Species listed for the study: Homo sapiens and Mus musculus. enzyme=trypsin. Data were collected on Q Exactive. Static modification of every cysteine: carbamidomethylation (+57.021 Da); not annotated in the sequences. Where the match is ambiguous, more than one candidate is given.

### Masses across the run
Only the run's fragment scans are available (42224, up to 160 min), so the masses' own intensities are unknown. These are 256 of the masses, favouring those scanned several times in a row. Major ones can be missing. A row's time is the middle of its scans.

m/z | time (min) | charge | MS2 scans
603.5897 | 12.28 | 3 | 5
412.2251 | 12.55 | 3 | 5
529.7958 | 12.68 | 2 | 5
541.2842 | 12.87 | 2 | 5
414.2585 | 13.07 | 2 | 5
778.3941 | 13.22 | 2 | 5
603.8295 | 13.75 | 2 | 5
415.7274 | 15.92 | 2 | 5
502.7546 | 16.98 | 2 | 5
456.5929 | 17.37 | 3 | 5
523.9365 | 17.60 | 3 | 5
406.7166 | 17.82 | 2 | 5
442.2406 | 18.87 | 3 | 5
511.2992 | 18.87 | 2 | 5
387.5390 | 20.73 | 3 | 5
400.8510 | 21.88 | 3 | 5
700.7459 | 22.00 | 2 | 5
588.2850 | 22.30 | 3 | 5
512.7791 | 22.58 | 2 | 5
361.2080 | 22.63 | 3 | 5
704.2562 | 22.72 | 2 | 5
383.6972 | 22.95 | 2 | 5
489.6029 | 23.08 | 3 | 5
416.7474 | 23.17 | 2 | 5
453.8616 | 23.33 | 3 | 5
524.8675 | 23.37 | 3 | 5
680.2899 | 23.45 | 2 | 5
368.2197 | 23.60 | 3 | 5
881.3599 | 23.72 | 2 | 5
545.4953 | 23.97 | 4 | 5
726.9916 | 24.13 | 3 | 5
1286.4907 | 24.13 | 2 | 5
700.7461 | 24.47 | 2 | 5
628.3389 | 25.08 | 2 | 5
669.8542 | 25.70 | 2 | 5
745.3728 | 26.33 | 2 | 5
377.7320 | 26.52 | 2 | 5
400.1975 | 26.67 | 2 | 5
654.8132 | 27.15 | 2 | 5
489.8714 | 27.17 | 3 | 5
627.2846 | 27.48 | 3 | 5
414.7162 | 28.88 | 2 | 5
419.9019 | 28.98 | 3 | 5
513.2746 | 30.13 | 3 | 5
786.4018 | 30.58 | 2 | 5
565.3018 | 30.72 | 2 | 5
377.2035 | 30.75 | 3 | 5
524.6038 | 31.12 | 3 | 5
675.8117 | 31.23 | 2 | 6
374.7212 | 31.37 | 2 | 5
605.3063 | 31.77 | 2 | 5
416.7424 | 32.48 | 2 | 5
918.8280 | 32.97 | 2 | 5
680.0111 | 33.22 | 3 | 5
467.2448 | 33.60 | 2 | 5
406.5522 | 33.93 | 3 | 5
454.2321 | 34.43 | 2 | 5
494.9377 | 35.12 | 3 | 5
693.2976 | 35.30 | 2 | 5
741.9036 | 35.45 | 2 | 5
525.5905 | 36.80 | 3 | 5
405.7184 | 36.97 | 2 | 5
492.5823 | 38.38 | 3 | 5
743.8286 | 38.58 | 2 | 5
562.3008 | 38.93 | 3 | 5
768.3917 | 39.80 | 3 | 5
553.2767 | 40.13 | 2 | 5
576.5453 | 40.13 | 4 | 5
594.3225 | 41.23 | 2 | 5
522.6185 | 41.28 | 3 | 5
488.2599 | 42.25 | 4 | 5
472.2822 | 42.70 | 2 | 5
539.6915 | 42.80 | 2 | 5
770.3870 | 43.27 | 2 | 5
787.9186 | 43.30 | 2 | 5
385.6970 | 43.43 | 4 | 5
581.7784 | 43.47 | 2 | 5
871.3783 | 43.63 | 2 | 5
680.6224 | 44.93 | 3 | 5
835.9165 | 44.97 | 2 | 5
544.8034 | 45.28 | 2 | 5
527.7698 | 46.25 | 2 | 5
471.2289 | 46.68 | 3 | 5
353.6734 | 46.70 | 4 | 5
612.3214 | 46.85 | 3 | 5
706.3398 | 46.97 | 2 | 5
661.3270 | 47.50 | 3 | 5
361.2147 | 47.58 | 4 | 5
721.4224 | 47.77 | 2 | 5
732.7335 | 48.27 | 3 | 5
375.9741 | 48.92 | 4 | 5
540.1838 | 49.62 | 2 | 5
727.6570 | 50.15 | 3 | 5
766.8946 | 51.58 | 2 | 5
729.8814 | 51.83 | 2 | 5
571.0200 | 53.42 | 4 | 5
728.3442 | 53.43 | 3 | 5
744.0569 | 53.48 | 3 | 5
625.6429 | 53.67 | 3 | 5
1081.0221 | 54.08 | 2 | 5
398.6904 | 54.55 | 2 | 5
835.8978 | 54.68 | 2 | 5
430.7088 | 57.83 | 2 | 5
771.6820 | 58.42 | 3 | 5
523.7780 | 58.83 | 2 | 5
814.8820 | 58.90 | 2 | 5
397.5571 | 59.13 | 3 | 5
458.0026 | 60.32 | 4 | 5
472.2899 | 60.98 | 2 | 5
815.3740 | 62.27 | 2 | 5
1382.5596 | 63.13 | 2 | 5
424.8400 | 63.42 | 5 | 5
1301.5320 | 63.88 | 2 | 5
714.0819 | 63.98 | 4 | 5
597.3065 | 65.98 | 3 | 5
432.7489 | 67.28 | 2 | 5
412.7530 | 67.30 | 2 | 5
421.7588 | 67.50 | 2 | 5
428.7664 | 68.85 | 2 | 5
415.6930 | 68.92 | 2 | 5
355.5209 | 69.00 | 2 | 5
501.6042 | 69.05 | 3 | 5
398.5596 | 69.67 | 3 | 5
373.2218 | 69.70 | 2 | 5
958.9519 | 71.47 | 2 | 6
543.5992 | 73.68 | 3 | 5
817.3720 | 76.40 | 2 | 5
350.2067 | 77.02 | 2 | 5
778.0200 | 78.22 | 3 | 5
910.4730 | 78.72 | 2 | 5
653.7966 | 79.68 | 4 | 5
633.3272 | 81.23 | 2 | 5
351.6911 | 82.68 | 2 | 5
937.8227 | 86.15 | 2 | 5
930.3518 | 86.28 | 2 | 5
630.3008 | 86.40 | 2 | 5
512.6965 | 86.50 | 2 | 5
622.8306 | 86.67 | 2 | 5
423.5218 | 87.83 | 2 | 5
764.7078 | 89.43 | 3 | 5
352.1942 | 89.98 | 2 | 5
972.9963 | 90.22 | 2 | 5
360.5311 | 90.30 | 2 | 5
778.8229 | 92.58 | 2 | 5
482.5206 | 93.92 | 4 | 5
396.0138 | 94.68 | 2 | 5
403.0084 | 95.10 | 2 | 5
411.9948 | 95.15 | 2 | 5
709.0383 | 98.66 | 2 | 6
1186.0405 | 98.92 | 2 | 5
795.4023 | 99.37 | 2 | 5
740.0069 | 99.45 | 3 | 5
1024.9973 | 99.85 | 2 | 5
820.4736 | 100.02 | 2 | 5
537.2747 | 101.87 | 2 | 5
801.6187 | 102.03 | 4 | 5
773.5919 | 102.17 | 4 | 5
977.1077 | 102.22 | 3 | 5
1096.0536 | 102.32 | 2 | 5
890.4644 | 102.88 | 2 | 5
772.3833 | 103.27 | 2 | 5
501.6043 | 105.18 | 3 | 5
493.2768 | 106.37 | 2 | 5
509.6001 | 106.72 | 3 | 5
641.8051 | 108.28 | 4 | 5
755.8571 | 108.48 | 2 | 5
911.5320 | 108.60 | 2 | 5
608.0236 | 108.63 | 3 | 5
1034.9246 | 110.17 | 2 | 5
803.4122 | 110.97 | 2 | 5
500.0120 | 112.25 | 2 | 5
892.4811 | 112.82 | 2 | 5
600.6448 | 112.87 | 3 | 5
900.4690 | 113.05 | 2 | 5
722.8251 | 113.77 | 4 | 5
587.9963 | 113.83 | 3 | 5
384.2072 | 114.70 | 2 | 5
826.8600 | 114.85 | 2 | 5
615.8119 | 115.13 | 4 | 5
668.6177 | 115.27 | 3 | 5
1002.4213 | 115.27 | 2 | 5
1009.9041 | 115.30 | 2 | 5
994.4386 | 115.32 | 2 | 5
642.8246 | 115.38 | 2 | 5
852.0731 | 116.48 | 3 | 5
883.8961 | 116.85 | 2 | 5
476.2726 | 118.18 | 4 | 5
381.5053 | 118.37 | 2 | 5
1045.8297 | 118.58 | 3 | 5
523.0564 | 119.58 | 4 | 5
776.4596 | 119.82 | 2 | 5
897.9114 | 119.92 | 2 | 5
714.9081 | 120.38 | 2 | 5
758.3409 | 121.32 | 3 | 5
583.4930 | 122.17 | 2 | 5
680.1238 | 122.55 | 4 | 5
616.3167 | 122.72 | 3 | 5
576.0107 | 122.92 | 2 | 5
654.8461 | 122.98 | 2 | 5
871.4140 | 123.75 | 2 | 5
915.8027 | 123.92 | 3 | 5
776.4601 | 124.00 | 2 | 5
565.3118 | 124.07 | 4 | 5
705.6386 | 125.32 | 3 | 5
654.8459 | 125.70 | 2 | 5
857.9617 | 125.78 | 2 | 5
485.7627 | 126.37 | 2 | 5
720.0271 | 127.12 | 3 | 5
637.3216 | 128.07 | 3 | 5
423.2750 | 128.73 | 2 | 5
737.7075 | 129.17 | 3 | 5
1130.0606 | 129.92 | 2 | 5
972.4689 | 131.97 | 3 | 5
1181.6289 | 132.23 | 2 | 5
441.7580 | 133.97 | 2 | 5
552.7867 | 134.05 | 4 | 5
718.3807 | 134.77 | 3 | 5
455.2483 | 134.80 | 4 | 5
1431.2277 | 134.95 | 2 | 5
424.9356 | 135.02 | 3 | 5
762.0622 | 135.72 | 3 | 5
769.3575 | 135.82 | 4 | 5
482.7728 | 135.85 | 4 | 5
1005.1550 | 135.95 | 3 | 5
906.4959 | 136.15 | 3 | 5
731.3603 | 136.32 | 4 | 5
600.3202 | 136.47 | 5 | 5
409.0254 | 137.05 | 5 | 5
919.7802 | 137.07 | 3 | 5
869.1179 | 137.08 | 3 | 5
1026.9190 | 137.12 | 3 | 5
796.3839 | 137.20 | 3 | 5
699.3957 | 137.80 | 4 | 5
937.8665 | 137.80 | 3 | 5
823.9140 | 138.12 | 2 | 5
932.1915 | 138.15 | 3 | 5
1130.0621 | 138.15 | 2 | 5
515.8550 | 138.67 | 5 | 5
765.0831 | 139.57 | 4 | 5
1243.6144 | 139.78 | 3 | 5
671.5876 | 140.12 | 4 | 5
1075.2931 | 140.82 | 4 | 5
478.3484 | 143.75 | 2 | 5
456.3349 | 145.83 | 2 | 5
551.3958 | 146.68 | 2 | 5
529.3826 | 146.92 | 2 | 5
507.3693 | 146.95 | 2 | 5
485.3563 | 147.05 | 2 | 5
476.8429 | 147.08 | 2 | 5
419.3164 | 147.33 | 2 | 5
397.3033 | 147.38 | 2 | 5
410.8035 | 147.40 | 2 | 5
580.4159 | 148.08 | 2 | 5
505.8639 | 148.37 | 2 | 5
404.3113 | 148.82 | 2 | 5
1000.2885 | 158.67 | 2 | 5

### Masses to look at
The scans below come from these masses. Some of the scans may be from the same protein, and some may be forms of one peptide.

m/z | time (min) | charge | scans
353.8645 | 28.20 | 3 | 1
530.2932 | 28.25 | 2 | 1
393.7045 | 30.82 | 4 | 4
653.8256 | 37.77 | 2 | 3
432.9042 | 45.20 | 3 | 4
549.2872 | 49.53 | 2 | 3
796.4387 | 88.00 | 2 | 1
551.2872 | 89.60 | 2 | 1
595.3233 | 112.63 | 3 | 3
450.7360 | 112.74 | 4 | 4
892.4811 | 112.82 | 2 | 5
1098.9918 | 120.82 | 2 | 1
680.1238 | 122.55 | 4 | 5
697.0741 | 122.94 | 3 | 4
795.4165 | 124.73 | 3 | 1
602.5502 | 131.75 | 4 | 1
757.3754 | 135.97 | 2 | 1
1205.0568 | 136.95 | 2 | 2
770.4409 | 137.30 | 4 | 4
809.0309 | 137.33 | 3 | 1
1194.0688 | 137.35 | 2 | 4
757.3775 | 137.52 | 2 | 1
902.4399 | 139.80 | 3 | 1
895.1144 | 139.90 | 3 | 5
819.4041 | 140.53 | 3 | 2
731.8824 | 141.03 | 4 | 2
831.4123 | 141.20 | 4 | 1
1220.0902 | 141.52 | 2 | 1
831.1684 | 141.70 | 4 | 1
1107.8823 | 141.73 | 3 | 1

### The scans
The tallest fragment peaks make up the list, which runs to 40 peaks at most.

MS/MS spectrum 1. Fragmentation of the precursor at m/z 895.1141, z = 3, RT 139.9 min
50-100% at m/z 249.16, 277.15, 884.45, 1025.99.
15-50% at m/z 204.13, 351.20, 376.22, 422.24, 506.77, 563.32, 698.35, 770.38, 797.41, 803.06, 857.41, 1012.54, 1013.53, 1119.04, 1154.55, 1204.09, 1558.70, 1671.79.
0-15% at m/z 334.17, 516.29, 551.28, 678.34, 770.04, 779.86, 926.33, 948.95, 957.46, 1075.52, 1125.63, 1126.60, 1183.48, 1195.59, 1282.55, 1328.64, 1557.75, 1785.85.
What each peak is:
204.13: y2
351.20: y3
422.24: y4
551.28: y5
698.35: y6
797.41: y7
884.45: y8
1012.54: y9
506.77: y9²⁺
1125.63: y10
563.32: y10²⁺
678.34: y12²⁺
1557.75: y14
1785.85: y16
957.46: y17²⁺
1025.99: y18²⁺
1075.52: y19²⁺
1119.04: y20²⁺
1154.55: y21²⁺
770.04: y21³⁺
1204.09: y22²⁺
803.06: y22³⁺
857.41: y23³⁺
277.15: b2
376.22: b3
1328.64: b12
1558.70: b14
1671.79: b15
334.17: y3-NH3
948.95: y17-NH3²⁺
249.16: a2
770.38: y21³⁺ M+1
Best candidate: IYVASVHQDLSDDDIKSVFEAFGK (near certain, 99%)

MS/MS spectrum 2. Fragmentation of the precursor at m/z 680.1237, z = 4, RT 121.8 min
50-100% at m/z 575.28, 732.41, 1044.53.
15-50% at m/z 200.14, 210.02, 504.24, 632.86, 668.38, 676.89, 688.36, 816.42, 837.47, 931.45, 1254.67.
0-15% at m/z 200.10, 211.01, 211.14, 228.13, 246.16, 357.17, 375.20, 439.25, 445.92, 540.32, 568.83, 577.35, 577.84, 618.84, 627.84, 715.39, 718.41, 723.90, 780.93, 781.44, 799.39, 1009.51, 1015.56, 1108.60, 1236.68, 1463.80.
What each peak is:
246.16: y2
375.20: y3
504.24: y4
575.28: y5
688.36: y6
816.42: y7
931.45: y8
1044.53: y9
1254.67: y11
627.84: y11²⁺
228.13: b2
540.32: b10²⁺
568.83: b11²⁺
632.86: b12²⁺
668.38: b13²⁺
445.92: b13³⁺
1463.80: b14
732.41: b14²⁺
780.93: b15²⁺
837.47: b16²⁺
1015.56: b19²⁺
799.39: y7-NH3
723.90: b14-NH3²⁺
200.14: a2
200.10: internal QA
211.14: internal PI
357.17: internal IDQ
439.25: internal PIID
781.44: b15²⁺ M+1
Best candidate: NIKVGRPSNIGQAQPIIDQLAEEAR (near certain, 99%)

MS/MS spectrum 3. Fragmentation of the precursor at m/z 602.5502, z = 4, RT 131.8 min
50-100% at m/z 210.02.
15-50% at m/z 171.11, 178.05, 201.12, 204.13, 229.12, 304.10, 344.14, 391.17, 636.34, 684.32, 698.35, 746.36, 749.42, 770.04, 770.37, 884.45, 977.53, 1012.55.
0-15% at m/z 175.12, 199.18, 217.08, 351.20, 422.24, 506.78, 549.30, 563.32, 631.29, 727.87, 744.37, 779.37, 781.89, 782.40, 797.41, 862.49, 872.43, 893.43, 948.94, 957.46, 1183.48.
Compared with scan 1, the neutral mass is about 276.15 Da lighter. The peaks in common include scan 1's y6, y7, y8, y9, y9²⁺, y10²⁺, y17²⁺ and y21³⁺.
What each peak is:
204.13: y2
351.20: y3
422.24: y4
698.35: y6
797.41: y7
884.45: y8
1012.55: y9
506.78: y9²⁺
563.32: y10²⁺
779.37: y14²⁺
893.43: y16²⁺
957.46: y17²⁺
684.32: y18³⁺
746.36: y20³⁺
770.04: y21³⁺
171.11: b2
770.37: y14-H2O²⁺
948.94: y17-NH3²⁺
201.12: internal LS
229.12: internal DL
344.14: internal DDI
Best candidate: VASVHQDLSDDDIKSVFEAFGK (near certain, 99%)

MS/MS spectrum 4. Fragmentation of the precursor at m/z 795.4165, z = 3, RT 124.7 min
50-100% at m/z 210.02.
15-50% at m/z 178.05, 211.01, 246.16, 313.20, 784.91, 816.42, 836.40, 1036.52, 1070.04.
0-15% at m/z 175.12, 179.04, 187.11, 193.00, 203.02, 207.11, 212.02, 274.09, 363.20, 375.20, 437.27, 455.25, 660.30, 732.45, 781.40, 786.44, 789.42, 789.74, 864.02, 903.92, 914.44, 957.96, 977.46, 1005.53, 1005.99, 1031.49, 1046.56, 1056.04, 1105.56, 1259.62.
What each peak is:
175.12: y1
246.16: y2
375.20: y3
816.42: y7
1036.52: y19²⁺
313.20: b3
455.25: b9²⁺
784.91: b15²⁺
1005.53: b19²⁺
1070.04: b20²⁺
1105.56: b21²⁺
1259.62: y11-NH3
789.74: prec-NH3³⁺
Best candidate: VGRPSNIGQAQPIIDQLAEEAR and a sodium ion in place of a proton (+21.982 Da), position not fixed by the fragments (toss-up, 40%)

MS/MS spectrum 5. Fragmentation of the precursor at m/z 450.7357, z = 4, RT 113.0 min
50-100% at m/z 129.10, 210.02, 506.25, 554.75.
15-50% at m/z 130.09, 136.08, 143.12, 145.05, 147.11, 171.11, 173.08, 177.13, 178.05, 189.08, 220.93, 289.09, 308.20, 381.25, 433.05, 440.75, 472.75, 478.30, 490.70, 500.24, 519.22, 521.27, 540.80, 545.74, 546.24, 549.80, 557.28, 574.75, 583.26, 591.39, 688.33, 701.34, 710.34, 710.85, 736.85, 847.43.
What each peak is:
147.11: y1
554.75: y9²⁺
710.34: y12²⁺
171.11: b2
381.25: b4
478.30: b5
591.39: b6
129.10: y1-H2O
130.09: y1-NH3
545.74: y9-H2O²⁺
701.34: y12-H2O²⁺
143.12: a2
308.20: internal LPP
710.85: y12²⁺ M+1
Best candidate: LGLPPLTPEQQEALQK with a calcium ion in place of two protons (+37.947 Da); the site is not settled (toss-up, 40%)

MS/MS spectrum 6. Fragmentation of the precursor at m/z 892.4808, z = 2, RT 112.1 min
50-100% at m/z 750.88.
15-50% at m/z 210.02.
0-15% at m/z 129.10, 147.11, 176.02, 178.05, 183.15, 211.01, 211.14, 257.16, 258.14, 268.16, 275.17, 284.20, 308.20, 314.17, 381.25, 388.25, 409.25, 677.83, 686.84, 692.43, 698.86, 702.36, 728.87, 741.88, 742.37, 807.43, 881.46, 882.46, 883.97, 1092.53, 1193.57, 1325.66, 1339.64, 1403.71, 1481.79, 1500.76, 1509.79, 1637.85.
What each peak is:
147.11: y1
275.17: y2
388.25: y3
1092.53: y9
1193.57: y10
1403.71: y12
702.36: y12²⁺
1500.76: y13
750.88: y13²⁺
807.43: y14²⁺
284.20: b3
381.25: b4
692.43: b7
1325.66: b12
1509.79: b14
1637.85: b15
129.10: y1-H2O
257.16: y2-H2O
258.14: y2-NH3
741.88: y13-H2O²⁺
742.37: y13-NH3²⁺
1481.79: a14
883.97: prec-NH3²⁺
183.15: internal LP-CO
211.14: internal LP
268.16: internal GLP
308.20: internal LPP
409.25: internal PPLT
Best candidate: LGLPPLTPEQQEALQK, carrying a sodium ion in place of a proton (+21.982 Da) at an undetermined site (very likely, 90%)

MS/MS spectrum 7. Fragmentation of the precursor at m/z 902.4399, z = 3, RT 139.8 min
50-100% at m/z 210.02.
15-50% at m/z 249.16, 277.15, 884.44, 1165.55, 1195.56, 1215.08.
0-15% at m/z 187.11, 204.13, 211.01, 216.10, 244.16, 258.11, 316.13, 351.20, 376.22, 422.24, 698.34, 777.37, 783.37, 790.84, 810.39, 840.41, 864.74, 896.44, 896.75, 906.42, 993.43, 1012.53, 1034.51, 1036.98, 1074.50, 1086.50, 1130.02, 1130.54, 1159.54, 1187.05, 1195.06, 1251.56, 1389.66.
What each peak is:
204.13: y2
351.20: y3
422.24: y4
698.34: y6
884.44: y8
1012.53: y9
1036.98: y18²⁺
1086.50: y19²⁺
1130.02: y20²⁺
1165.55: y21²⁺
777.37: y21³⁺
1215.08: y22²⁺
810.39: y22³⁺
864.74: y23³⁺
277.15: b2
376.22: b3
790.84: b14²⁺
1251.56: b22²⁺
187.11: y2-NH3
249.16: a2
896.44: prec-H2O³⁺
896.75: prec-NH3³⁺
Best candidate: IYVASVHQDLSDDDIKSVFEAFGK with a sodium ion in place of a proton (+21.982 Da) (unlocalised) (toss-up, 40%)

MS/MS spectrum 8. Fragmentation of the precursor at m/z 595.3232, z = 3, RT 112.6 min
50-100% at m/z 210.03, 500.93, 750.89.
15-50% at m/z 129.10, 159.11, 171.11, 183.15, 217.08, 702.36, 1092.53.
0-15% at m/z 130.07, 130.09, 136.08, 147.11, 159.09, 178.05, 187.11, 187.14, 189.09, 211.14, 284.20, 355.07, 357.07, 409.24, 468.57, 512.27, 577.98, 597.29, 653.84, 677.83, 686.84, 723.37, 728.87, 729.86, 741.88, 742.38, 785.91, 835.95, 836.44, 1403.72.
Same neutral mass as scan 6, at another charge. Shared peaks include scan 6's b3, y1, y9, y12, y12²⁺ and y13²⁺.
What each peak is:
147.11: y1
1092.53: y9
597.29: y10²⁺
653.84: y11²⁺
1403.72: y12
702.36: y12²⁺
750.89: y13²⁺
500.93: y13³⁺
835.95: y15²⁺
171.11: b2
284.20: b3
129.10: y1-H2O
130.09: y1-NH3
741.88: y13-H2O²⁺
742.38: y13-NH3²⁺
409.24: internal PPLT
Best candidate: LGLPPLTPEQQEALQK plus a sodium ion in place of a proton (+21.982 Da), site not determined (very likely, 90%)

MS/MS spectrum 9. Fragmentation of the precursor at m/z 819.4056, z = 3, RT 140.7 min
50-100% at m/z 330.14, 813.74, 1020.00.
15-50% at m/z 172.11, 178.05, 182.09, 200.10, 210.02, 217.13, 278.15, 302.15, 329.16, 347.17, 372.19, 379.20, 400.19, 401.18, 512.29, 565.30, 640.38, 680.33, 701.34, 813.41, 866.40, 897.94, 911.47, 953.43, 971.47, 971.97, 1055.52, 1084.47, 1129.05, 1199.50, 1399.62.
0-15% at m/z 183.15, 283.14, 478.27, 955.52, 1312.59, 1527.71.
What each peak is:
278.15: y2
379.20: y3
478.27: y4
565.30: y5
680.33: y6
866.40: y7
953.43: y8
1084.47: y9
1199.50: y10
1312.59: y11
1399.62: y12
1527.71: y13
897.94: y16²⁺
971.47: y17²⁺
1020.00: y18²⁺
1055.52: y19²⁺
1129.05: y20²⁺
200.10: b2
347.17: b3
182.09: b2-H2O
329.16: b3-H2O
330.14: b3-NH3
400.19: b4-H2O
401.18: b4-NH3
701.34: b7-H2O
911.47: b9-H2O
172.11: a2
302.15: internal PFG
512.29: internal PFGPI
640.38: internal PFGPIK
971.97: y17²⁺ M+1
Best candidate: QAFAPFGPIKSIDMSWDSVTMK (near certain, 99%)

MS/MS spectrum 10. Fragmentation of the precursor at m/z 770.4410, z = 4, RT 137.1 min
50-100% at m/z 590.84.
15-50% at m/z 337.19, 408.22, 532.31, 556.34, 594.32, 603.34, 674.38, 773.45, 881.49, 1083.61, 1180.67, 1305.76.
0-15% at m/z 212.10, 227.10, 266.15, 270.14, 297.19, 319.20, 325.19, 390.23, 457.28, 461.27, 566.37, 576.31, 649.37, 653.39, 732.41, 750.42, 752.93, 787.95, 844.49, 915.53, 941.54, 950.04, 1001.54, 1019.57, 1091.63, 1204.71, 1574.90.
What each peak is:
319.20: y3
390.23: y4
461.27: y5
532.31: y6
603.34: y7
674.38: y8
773.45: y9
844.49: y10
915.53: y11
1083.61: y13
1180.67: y14
590.84: y14²⁺
752.93: y18²⁺
556.34: b6
881.49: b9
1091.63: b11
1204.71: b12
1305.76: b13
1574.90: b16
787.95: b16²⁺
950.04: b20²⁺
212.10: internal PGG
266.15: internal PPA
270.14: internal TPA
325.19: internal PGGL
337.19: internal PPAA
408.22: internal PPAAA
649.37: internal PPMPLL
Best candidate: VGKAVTPPMPLLTPATPGGLPPAAAVAAAAATAK (near certain, 99%)

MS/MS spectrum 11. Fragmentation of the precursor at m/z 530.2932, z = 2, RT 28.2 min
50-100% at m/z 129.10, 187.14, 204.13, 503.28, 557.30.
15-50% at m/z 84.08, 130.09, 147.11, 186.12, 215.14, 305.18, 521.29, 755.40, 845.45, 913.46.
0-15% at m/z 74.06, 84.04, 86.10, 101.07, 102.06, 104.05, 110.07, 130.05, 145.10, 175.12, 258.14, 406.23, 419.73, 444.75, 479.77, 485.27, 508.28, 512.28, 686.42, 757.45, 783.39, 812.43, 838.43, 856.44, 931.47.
What each peak is:
147.11: y1
204.13: y2
305.18: y3
406.23: y4
503.28: y5
845.45: y8
479.77: y9²⁺
215.14: b2
557.30: b5
755.40: b7
856.44: b8
913.46: b9
129.10: y1-H2O
130.09: y1-NH3
186.12: y2-H2O
485.27: y5-H2O
838.43: b8-H2O
419.73: b8-H2O²⁺
74.06: a1
187.14: a2
521.29: prec-H2O²⁺
84.08: imm K-NH3
86.10: imm L/I
Best candidate: TLARDPTTGK (near certain, 99%)

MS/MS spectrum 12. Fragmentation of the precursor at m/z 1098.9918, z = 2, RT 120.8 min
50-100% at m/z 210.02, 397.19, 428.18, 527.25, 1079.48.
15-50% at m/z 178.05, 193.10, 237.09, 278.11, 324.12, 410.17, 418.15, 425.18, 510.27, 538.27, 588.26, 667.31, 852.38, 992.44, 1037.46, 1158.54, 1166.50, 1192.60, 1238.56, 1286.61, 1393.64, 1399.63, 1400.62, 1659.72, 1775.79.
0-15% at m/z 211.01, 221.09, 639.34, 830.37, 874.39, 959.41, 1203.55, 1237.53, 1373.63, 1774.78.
What each peak is:
237.09: y2
324.12: y3
1238.56: y12
1659.72: y15
221.09: b2
278.11: b3
425.18: b4
538.27: b5
667.31: b6
830.37: b7
959.41: b8
1158.54: b10
1286.61: b11
1373.63: b12
852.38: b15²⁺
1774.78: b16
193.10: a2
397.19: a4
510.27: a5
418.15: internal SSQD
1775.79: b16 M+1
Best candidate: GYGFIEYEKAQSSQDAVSSM (near certain, 99%)

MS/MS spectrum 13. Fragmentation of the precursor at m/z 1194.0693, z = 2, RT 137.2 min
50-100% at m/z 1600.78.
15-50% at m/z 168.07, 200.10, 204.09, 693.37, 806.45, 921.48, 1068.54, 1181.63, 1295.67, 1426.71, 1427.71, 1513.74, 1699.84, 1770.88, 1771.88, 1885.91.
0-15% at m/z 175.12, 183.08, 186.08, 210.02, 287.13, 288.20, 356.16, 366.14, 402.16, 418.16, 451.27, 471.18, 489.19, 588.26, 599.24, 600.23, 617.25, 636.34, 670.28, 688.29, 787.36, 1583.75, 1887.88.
What each peak is:
175.12: y1
288.20: y2
451.27: y3
636.34: y5
693.37: y6
806.45: y7
921.48: y8
1068.54: y9
1181.63: y10
1295.67: y11
1426.71: y12
1513.74: y13
1600.78: y14
1699.84: y15
1770.88: y16
1885.91: y17
200.10: b2
287.13: b3
617.25: b6
688.29: b7
787.36: b8
1583.75: y14-NH3
183.08: b2-NH3
356.16: b4-H2O
599.24: b6-H2O
600.23: b6-NH3
670.28: b7-H2O
402.16: internal SQDA
418.16: internal SSQD
1427.71: y12 M+1
1771.88: y16 M+1
Best candidate: AQSSQDAVSSMNLFDLGGQYLR (near certain, 99%)

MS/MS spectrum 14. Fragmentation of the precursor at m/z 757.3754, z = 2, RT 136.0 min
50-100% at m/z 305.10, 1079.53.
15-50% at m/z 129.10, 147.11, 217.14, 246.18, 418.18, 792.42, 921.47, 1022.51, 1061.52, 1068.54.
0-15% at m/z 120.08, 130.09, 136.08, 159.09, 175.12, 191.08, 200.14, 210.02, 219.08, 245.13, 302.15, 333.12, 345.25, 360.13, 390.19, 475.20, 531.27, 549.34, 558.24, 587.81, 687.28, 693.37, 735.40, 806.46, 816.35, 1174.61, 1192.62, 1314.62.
Against scan 13, the neutral mass is about 873.39 Da lighter. The peaks in common include scan 13's y1, y6, y7, y8 and y9.
What each peak is:
175.12: y1
693.37: y6
806.46: y7
921.47: y8
1068.54: y9
219.08: b2
333.12: b3
191.08: a2
120.08: imm F
136.08: imm Y
Best candidate: SMNLFDLGGQYLR (near certain, 99%)

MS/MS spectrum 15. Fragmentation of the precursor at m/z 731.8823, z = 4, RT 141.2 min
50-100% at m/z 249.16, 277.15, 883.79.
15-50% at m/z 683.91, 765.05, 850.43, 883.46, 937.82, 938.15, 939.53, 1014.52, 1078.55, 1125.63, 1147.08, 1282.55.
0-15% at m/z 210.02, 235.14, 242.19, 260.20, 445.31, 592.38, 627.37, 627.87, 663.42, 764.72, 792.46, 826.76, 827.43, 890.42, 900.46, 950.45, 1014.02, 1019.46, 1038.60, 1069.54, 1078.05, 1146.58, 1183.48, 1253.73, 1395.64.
Relative to scan 1, this peptide measures about 241.18 Da heavier. Recurring here: that scan's b2. Moved by the same mass: that scan's y2 to 445.31 (y4 here), y3 to 592.38 (y5 here), y4 to 663.42 (y6 here), y5 to 792.46 (y7 here), y6 to 939.53 (y8 here).
What each peak is:
260.20: y2
445.31: y4
592.38: y5
663.42: y6
792.46: y7
939.53: y8
1038.60: y9
1125.63: y10
1253.73: y11
627.37: y11²⁺
683.91: y12²⁺
1014.02: y18²⁺
1078.05: y19²⁺
1146.58: y20²⁺
764.72: y20³⁺
826.76: y22³⁺
850.43: y23³⁺
883.46: y24³⁺
937.82: y25³⁺
277.15: b2
242.19: y2-H2O
1069.54: y19-NH3²⁺
249.16: a2
627.87: y11²⁺ M+1
765.05: y20³⁺ M+1
883.79: y24³⁺ M+1
938.15: y25³⁺ M+1
1014.52: y18²⁺ M+1
1078.55: y19²⁺ M+1
1147.08: y20²⁺ M+1
Best candidate: IYVASVHQDLSDDDIKSVFEAFGKIK (near certain, 99%)

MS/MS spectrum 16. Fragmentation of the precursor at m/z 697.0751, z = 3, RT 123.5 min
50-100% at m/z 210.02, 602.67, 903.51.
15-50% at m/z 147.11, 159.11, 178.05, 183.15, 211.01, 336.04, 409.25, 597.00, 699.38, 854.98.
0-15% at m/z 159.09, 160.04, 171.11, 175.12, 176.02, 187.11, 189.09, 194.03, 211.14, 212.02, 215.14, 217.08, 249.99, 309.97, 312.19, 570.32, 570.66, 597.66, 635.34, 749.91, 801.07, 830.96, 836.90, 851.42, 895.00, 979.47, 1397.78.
Compared with scan 8, the neutral mass is about 305.26 Da heavier. Shared peaks include that scan's b2 and y1. Moved by the same mass, divided by the ion's charge: scan 8's y9 to 1397.78 (y12 here), y10²⁺ to 749.91 (y13²⁺ here), y12²⁺ to 854.98 (y15²⁺ here), y13²⁺ to 903.51 (y16²⁺ here), y13³⁺ to 602.67 (y16³⁺ here).
What each peak is:
147.11: y1
1397.78: y12
699.38: y12²⁺
749.91: y13²⁺
854.98: y15²⁺
903.51: y16²⁺
602.67: y16³⁺
171.11: b2
895.00: y16-NH3²⁺
312.19: internal PLT
409.25: internal PPLT
635.34: internal PPLTPE
Best candidate: LGLPPLTPEQQEALQKAKK (very likely, 90%)

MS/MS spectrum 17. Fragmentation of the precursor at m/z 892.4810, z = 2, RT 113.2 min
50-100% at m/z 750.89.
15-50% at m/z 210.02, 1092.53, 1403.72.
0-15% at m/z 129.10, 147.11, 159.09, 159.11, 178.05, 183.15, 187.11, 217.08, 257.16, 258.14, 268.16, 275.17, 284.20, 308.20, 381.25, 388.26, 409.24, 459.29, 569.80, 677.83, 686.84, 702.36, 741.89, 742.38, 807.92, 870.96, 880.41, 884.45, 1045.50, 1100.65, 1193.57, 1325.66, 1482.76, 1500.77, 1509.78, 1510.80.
Same neutral mass as scan 8, in a different charge state. Shared peaks include scan 8's b3, y1, y9, y12, y12²⁺ and y13²⁺.
What each peak is:
147.11: y1
275.17: y2
388.26: y3
459.29: y4
1092.53: y9
1193.57: y10
1403.72: y12
702.36: y12²⁺
1500.77: y13
750.89: y13²⁺
284.20: b3
381.25: b4
1325.66: b12
1509.78: b14
129.10: y1-H2O
257.16: y2-H2O
258.14: y2-NH3
1482.76: y13-H2O
741.89: y13-H2O²⁺
742.38: y13-NH3²⁺
268.16: internal GLP
308.20: internal LPP
409.24: internal PPLT
Best candidate: LGLPPLTPEQQEALQK and a sodium ion in place of a proton (+21.982 Da), position not fixed by the fragments (very likely, 90%)

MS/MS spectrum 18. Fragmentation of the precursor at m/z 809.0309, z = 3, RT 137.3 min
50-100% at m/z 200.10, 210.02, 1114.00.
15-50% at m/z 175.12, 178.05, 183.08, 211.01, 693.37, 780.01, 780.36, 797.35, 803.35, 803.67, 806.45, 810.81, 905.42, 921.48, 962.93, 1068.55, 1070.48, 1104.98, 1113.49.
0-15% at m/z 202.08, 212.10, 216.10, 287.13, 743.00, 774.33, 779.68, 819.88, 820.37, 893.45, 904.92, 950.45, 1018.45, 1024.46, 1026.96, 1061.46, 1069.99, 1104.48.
What each peak is:
175.12: y1
693.37: y6
806.45: y7
921.48: y8
1068.55: y9
1069.99: y19²⁺
1113.49: y20²⁺
200.10: b2
287.13: b3
1061.46: y19-NH3²⁺
1104.48: y20-H2O²⁺
1104.98: y20-NH3²⁺
183.08: b2-NH3
803.35: prec-NH3³⁺
216.10: internal QS
1070.48: y19²⁺ M+1
Best candidate: AQSSQDAVSSMNLFDLGGQYLR with a calcium ion in place of two protons (+37.947 Da) (unlocalised) (toss-up, 40%)

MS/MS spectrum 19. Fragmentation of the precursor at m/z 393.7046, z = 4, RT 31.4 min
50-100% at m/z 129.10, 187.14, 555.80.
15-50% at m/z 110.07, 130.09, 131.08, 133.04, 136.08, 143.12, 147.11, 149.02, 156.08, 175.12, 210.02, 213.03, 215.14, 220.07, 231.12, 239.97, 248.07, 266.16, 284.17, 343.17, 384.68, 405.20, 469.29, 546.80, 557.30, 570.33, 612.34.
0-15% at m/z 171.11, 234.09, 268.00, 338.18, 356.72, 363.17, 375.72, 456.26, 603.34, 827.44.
What each peak is:
147.11: y1
284.17: y2
469.29: y4
570.33: y5
555.80: y10²⁺
612.34: y11²⁺
248.07: b2
129.10: y1-H2O
130.09: y1-NH3
266.16: y2-H2O
546.80: y10-H2O²⁺
603.34: y11-H2O²⁺
220.07: a2
343.17: internal ARD
456.26: internal LARD
110.07: imm H
133.04: imm C(cam)
Best candidate: SCTLARDPTTGKHK (near certain, 99%)

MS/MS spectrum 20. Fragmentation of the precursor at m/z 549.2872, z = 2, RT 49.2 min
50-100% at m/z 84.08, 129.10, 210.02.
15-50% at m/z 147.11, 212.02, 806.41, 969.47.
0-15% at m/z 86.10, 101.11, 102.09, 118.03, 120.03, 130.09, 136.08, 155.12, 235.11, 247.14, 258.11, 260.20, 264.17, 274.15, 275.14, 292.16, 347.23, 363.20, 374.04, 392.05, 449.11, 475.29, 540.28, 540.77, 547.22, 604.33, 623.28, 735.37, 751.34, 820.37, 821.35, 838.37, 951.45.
What each peak is:
147.11: y1
260.20: y2
347.23: y3
475.29: y4
604.33: y5
735.37: y6
806.41: y7
969.47: y8
292.16: b2
363.20: b3
623.28: b5
751.34: b6
838.37: b7
951.45: b8
129.10: y1-H2O
130.09: y1-NH3
274.15: b2-H2O
275.14: b2-NH3
820.37: b7-H2O
821.35: b7-NH3
101.11: a1
264.17: a2
540.28: prec-H2O²⁺
540.77: prec-NH3²⁺
235.11: internal YA
258.11: internal EQ
84.08: imm K-NH3
86.10: imm L/I
136.08: imm Y
Best candidate: KYAMEQSIK (near certain, 99%)

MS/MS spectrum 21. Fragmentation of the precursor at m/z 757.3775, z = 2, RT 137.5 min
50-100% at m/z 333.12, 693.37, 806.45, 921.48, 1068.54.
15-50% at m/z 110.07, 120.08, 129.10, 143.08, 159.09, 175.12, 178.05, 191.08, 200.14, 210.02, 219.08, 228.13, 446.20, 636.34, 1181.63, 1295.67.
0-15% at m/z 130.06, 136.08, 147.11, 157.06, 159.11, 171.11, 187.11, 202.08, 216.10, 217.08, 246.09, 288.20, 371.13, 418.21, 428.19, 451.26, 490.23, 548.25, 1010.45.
Same precursor as scan 14, but 2 min later. Shared peaks include scan 14's b2, b3, y1, y6, y7, y8 and y9.
What each peak is:
175.12: y1
288.20: y2
451.26: y3
636.34: y5
693.37: y6
806.45: y7
921.48: y8
1068.54: y9
1181.63: y10
1295.67: y11
219.08: b2
333.12: b3
446.20: b4
428.19: b4-H2O
191.08: a2
418.21: a4
171.11: internal LG
200.14: internal NL-CO
228.13: internal NL
246.09: internal MN
490.23: internal NLFD
120.08: imm F
136.08: imm Y
Best candidate: SMNLFDLGGQYLR (near certain, 99%)

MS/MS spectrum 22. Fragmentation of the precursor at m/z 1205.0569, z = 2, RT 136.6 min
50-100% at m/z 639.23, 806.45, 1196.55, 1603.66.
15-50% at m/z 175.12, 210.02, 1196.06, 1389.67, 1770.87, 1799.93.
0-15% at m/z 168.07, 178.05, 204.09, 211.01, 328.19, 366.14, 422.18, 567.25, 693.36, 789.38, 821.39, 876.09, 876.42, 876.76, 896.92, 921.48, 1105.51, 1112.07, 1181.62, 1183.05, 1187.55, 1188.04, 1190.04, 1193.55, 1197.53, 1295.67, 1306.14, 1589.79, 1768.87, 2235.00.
What each peak is:
175.12: y1
693.36: y6
806.45: y7
921.48: y8
1181.62: y10
1295.67: y11
1770.87: y16
1105.51: y20²⁺
639.23: b6
1603.66: b15
2235.00: b21
1196.06: prec-H2O²⁺
1196.55: prec-NH3²⁺
Best candidate: AQSSQDAVSSMNLFDLGGQYLR with a sodium ion in place of a proton (+21.982 Da); the site is not settled (toss-up, 40%)

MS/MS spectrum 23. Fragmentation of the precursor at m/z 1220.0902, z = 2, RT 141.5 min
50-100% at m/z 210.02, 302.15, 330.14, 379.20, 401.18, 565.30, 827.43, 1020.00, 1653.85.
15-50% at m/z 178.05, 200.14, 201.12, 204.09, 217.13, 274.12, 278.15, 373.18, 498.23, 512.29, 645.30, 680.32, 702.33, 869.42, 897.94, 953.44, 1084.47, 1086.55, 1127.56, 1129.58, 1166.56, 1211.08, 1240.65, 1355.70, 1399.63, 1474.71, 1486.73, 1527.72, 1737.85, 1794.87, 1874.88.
Against scan 9, this peptide measures about 17.03 Da lighter. Recurring here: scan 9's y5, y6, y8, y9, y12, y13, y16²⁺ and y18²⁺. Moved by the same mass: that scan's b3 to 330.14.
What each peak is:
278.15: y2
379.20: y3
565.30: y5
680.32: y6
953.44: y8
1084.47: y9
1399.63: y12
1527.72: y13
1737.85: y15
869.42: y15²⁺
1794.87: y16
897.94: y16²⁺
1020.00: y18²⁺
330.14: b3
401.18: b4
498.23: b5
645.30: b6
702.33: b7
1240.65: b12
1355.70: b13
1486.73: b14
1874.88: b17
302.15: a3
373.18: a4
1211.08: prec-H2O²⁺
201.12: internal SI
274.12: internal SW
512.29: internal PFGPI
Best candidate: [Gln->pyro-Glu]-QAFAPFGPIKSIDMSWDSVTMK (near certain, 99%)

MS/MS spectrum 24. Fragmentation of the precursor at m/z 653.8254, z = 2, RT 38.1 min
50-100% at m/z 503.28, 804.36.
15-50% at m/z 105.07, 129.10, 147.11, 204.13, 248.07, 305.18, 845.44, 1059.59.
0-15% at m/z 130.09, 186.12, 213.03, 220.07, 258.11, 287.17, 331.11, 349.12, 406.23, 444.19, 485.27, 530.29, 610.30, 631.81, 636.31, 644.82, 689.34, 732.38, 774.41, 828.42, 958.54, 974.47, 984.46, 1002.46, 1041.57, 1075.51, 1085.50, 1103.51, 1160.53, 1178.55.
Relative to scan 11, this peptide measures about 247.06 Da heavier. The peaks in common include scan 11's y1, y2, y3, y4, y5 and y8. Shifted by that mass: that scan's b5 to 804.36 (b7 here), b7 to 1002.46 (b9 here), b8 to 1103.51 (b10 here), b9 to 1160.53 (b11 here).
What each peak is:
147.11: y1
204.13: y2
305.18: y3
406.23: y4
503.28: y5
774.41: y7
845.44: y8
1059.59: y10
530.29: y10²⁺
610.30: y11²⁺
248.07: b2
349.12: b3
689.34: b6
804.36: b7
1002.46: b9
1103.51: b10
1160.53: b11
129.10: y1-H2O
130.09: y1-NH3
186.12: y2-H2O
287.17: y3-H2O
485.27: y5-H2O
828.42: y8-NH3
1041.57: y10-H2O
331.11: b3-H2O
444.19: b4-H2O
984.46: b9-H2O
1085.50: b10-H2O
220.07: a2
974.47: a9
1075.51: a10
644.82: prec-H2O²⁺
Best candidate: SCTLARDPTTGK (near certain, 99%)

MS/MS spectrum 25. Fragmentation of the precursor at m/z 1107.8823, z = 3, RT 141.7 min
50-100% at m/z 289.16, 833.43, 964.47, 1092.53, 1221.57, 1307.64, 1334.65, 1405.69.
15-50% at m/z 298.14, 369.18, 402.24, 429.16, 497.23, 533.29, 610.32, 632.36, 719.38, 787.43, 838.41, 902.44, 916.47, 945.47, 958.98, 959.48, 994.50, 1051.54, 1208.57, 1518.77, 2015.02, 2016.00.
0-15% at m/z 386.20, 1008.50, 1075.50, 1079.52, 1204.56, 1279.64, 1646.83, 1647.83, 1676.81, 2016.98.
What each peak is:
289.16: y3
402.24: y4
533.29: y5
632.36: y6
719.38: y7
833.43: y8
964.47: y9
1092.53: y10
1221.57: y11
1334.65: y12
1405.69: y13
1518.77: y14
1646.83: y15
959.48: y18²⁺
787.43: b7
916.47: b8
1079.52: b9
1208.57: b10
1307.64: b11
838.41: b15²⁺
902.44: b16²⁺
958.98: b17²⁺
994.50: b18²⁺
1075.50: y10-NH3
1051.54: a9
1279.64: a11
298.14: internal PEA
369.18: internal PEAA
497.23: internal PEAAQ
610.32: internal PEAAQL
1647.83: y15 M+1
Best candidate: HKGFAFVEYEVPEAAQLALEQMNSVMLGGR (near certain, 99%)

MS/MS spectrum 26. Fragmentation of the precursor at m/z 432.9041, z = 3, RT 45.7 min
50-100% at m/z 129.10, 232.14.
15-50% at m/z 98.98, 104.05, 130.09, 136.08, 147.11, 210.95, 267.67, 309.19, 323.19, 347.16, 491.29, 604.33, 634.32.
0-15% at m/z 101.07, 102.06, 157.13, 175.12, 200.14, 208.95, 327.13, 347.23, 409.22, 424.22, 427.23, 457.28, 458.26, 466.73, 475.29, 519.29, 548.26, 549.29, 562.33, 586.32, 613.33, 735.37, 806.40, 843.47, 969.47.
Against scan 20, this peptide measures about 199.13 Da heavier. The peaks in common include that scan's y1, y3, y4, y5, y6, y7 and y8. Moved by the same mass: scan 20's b2 to 491.29 (b4 here), b3 to 562.33 (b5 here).
What each peak is:
147.11: y1
347.23: y3
475.29: y4
604.33: y5
735.37: y6
806.40: y7
969.47: y8
549.29: y9²⁺
613.33: y10²⁺
200.14: b2
491.29: b4
562.33: b5
129.10: y1-H2O
130.09: y1-NH3
457.28: y4-H2O
458.26: y4-NH3
586.32: y5-H2O
466.73: b8-H2O²⁺
427.23: prec-NH3³⁺
101.07: imm Q
102.06: imm E
104.05: imm M
136.08: imm Y
Best candidate: AKKYAMEQSIK (near certain, 99%)

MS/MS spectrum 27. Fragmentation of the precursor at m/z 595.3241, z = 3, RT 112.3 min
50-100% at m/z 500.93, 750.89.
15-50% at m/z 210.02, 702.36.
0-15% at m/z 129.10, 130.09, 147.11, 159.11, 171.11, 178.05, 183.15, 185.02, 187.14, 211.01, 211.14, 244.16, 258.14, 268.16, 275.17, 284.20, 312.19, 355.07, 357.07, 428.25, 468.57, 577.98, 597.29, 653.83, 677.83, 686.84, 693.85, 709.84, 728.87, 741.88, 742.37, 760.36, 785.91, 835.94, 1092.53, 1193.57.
Same precursor as scan 8 and at about the same time. Recurring here: scan 8's y1, y9, y10²⁺, y11²⁺, y12²⁺, y13²⁺, y13³⁺ and y15²⁺.
What each peak is:
147.11: y1
275.17: y2
1092.53: y9
1193.57: y10
597.29: y10²⁺
653.83: y11²⁺
702.36: y12²⁺
750.89: y13²⁺
500.93: y13³⁺
835.94: y15²⁺
171.11: b2
284.20: b3
129.10: y1-H2O
130.09: y1-NH3
258.14: y2-NH3
741.88: y13-H2O²⁺
742.37: y13-NH3²⁺
183.15: internal LP-CO
211.14: internal LP
268.16: internal GLP
312.19: internal PLT
Best candidate: LGLPPLTPEQQEALQK + a sodium ion in place of a proton (+21.982 Da) (site open) (very likely, 90%)

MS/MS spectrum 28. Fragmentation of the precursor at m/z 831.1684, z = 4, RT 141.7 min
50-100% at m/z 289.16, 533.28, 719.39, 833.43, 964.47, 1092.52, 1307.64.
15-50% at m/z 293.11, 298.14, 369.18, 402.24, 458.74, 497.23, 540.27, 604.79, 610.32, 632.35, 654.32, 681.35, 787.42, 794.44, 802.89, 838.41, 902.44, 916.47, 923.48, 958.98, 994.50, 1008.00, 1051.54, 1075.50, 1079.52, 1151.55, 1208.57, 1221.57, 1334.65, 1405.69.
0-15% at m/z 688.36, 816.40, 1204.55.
The same neutral mass as scan 25, at another charge and at about the same time. Shared peaks include scan 25's y6, y7, y8, y9, y10, y11, y12 and y13.
What each peak is:
289.16: y3
402.24: y4
533.28: y5
632.35: y6
719.39: y7
833.43: y8
964.47: y9
1092.52: y10
1221.57: y11
1334.65: y12
1405.69: y13
1008.00: y19²⁺
688.36: b6
787.42: b7
916.47: b8
458.74: b8²⁺
1079.52: b9
540.27: b9²⁺
1208.57: b10
604.79: b10²⁺
1307.64: b11
654.32: b11²⁺
802.89: b14²⁺
838.41: b15²⁺
902.44: b16²⁺
958.98: b17²⁺
994.50: b18²⁺
816.40: y8-NH3
1075.50: y10-NH3
1204.55: y11-NH3
1051.54: a9
293.11: internal EY
298.14: internal PEA
369.18: internal PEAA
497.23: internal PEAAQ
610.32: internal PEAAQL
Best candidate: HKGFAFVEYEVPEAAQLALEQMNSVMLGGR (near certain, 99%)

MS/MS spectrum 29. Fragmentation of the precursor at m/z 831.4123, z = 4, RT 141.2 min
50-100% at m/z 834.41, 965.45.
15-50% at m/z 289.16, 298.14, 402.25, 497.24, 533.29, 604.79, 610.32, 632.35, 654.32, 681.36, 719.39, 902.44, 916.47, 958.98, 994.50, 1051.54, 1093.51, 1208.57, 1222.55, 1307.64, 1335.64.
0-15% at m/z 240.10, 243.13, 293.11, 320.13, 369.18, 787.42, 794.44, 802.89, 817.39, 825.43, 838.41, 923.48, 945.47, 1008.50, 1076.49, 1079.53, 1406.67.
Compared with scan 28, the neutral mass is about 0.98 Da heavier. The peaks in common include scan 28's b16²⁺, b17²⁺, b18²⁺, y3, y4, y5, y6 and y7. Moved by the same mass: scan 28's y8 to 834.41, y9 to 965.45, y10 to 1093.51, y11 to 1222.55, y12 to 1335.64.
What each peak is:
289.16: y3
402.25: y4
533.29: y5
632.35: y6
719.39: y7
834.41: y8
965.45: y9
1093.51: y10
1222.55: y11
1335.64: y12
1406.67: y13
1008.50: y19²⁺
787.42: b7
916.47: b8
1079.53: b9
1208.57: b10
604.79: b10²⁺
1307.64: b11
654.32: b11²⁺
802.89: b14²⁺
838.41: b15²⁺
902.44: b16²⁺
958.98: b17²⁺
994.50: b18²⁺
817.39: y8-NH3
1076.49: y10-NH3
1051.54: a9
243.13: internal LE
293.11: internal EY
298.14: internal PEA
369.18: internal PEAA
497.24: internal PEAAQ
610.32: internal PEAAQL
Best candidate: HKGFAFVEYEVPEAAQLALEQMN[Deamidated]SVMLGGR (near certain, 99%)

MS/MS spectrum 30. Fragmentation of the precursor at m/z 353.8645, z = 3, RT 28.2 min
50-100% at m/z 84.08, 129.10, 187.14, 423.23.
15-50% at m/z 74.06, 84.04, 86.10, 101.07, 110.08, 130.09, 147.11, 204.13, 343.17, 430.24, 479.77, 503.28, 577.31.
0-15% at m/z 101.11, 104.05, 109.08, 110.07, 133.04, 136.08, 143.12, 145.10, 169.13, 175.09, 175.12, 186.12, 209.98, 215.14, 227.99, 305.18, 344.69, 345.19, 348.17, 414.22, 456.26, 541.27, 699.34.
The same neutral mass as scan 11, in a different charge state and at about the same time. The peaks in common include that scan's b2, y1, y2, y3, y5 and y9²⁺.
What each peak is:
147.11: y1
74.06: y1²⁺
204.13: y2
305.18: y3
503.28: y5
423.23: y8²⁺
479.77: y9²⁺
215.14: b2
129.10: y1-H2O
130.09: y1-NH3
186.12: y2-H2O
414.22: y8-H2O²⁺
187.14: a2
343.17: internal ARD
456.26: internal LARD
84.08: imm K-NH3
86.10: imm L/I
101.11: imm K
Best candidate: TLARDPTTGK (near certain, 99%)

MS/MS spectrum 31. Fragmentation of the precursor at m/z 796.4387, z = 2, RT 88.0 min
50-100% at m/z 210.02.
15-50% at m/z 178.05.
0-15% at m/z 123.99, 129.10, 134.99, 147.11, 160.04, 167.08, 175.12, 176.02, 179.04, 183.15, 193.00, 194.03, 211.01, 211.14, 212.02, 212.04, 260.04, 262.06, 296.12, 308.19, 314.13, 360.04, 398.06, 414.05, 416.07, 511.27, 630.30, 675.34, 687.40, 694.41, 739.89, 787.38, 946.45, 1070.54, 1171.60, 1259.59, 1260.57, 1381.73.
What each peak is:
147.11: y1
1070.54: y9
1171.60: y10
1381.73: y12
739.89: y13²⁺
211.14: b2
308.19: b3
129.10: y1-H2O
183.15: a2
Best candidate: LPPLTPEQQEALQK (very likely, 90%)

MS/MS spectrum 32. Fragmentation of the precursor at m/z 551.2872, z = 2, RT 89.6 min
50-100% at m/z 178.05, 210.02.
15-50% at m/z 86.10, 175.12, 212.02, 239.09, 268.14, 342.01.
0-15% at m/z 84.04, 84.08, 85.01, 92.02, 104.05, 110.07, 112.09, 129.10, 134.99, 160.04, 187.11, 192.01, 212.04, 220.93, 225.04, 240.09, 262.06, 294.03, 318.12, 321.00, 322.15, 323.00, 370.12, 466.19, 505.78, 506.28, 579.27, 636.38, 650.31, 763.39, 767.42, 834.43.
What each peak is:
175.12: y1
466.19: y3
579.27: y4
650.31: y5
763.39: y6
834.43: y7
268.14: b2
636.38: b6
767.42: b7
318.12: y2-NH3
322.15: b3-NH3
506.28: b5-NH3
84.04: a1
86.10: imm L/I
104.05: imm M
112.09: imm R-NH3
Best candidate: [Gln->pyro-Glu]-QRALAIMCR (near certain, 99%)

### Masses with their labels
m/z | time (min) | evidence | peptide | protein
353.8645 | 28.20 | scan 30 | TLARDPTTGK | PUF60
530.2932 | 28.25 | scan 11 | TLARDPTTGK | PUF60
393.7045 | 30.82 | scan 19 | SCTLARDPTTGKHK | PUF60
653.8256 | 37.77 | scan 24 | SCTLARDPTTGK | PUF60
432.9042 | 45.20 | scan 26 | AKKYAMEQSIK | PUF60
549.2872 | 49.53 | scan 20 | KYAMEQSIK | PUF60
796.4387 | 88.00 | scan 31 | LPPLTPEQQEALQK | PUF60
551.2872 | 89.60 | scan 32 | [Gln->pyro-Glu]-QRALAIMCR | PUF60
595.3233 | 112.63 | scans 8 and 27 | LGLPPLTPEQQEALQK plus a sodium ion in place of a proton (+21.982 Da), site not determined | PUF60
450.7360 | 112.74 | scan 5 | LGLPPLTPEQQEALQK, carrying a calcium ion in place of two protons (+37.947 Da) at an undetermined site (only a guess) | PUF60, if the peptide is right
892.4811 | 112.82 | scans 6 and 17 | LGLPPLTPEQQEALQK with a sodium ion in place of a proton (+21.982 Da) (unlocalised) | PUF60
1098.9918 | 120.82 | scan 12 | GYGFIEYEKAQSSQDAVSSM | PUF60
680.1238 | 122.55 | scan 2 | NIKVGRPSNIGQAQPIIDQLAEEAR | PUF60
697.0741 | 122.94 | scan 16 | LGLPPLTPEQQEALQKAKK | PUF60
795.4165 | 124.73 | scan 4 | VGRPSNIGQAQPIIDQLAEEAR with a sodium ion in place of a proton (+21.982 Da); the site is not settled (only a guess) | PUF60, if the peptide is right
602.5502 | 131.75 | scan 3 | VASVHQDLSDDDIKSVFEAFGK | PUF60
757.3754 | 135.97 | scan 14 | SMNLFDLGGQYLR | PUF60
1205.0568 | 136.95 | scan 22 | AQSSQDAVSSMNLFDLGGQYLR plus a sodium ion in place of a proton (+21.982 Da), site not determined (only a guess) | PUF60, if the peptide is right
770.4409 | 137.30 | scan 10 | VGKAVTPPMPLLTPATPGGLPPAAAVAAAAATAK | PUF60
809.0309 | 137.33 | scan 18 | AQSSQDAVSSMNLFDLGGQYLR plus a calcium ion in place of two protons (+37.947 Da), site not determined (only a guess) | PUF60, if the peptide is right
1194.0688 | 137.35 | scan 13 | AQSSQDAVSSMNLFDLGGQYLR | PUF60
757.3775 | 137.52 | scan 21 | SMNLFDLGGQYLR | PUF60
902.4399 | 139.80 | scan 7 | IYVASVHQDLSDDDIKSVFEAFGK + a sodium ion in place of a proton (+21.982 Da) (site open) (only a guess) | PUF60, if the peptide is right
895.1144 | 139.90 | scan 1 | IYVASVHQDLSDDDIKSVFEAFGK | PUF60
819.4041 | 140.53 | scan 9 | QAFAPFGPIKSIDMSWDSVTMK | PUF60
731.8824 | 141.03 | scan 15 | IYVASVHQDLSDDDIKSVFEAFGKIK | PUF60
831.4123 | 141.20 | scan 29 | HKGFAFVEYEVPEAAQLALEQMN[Deamidated]SVMLGGR | PUF60
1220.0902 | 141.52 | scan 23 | [Gln->pyro-Glu]-QAFAPFGPIKSIDMSWDSVTMK | PUF60
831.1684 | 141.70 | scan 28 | HKGFAFVEYEVPEAAQLALEQMNSVMLGGR | PUF60
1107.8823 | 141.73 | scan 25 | HKGFAFVEYEVPEAAQLALEQMNSVMLGGR | PUF60

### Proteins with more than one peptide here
- Scans 1, 2, 3, 6, 8, 9, 10, 11, 12, 13, 14, 15, 16, 17, 19, 20, 21, 23, 24, 25, 26, 27, 28, 29, 30, 31 and 32: 19 peptides of Poly(U)-binding-splicing factor PUF60 (PUF60, Q9UHX1). These scans cover residues 54-80, 122-130, 147-223 and 228-332 of its 559 residues. Scans 4, 5, 7, 18 and 22 may belong here too.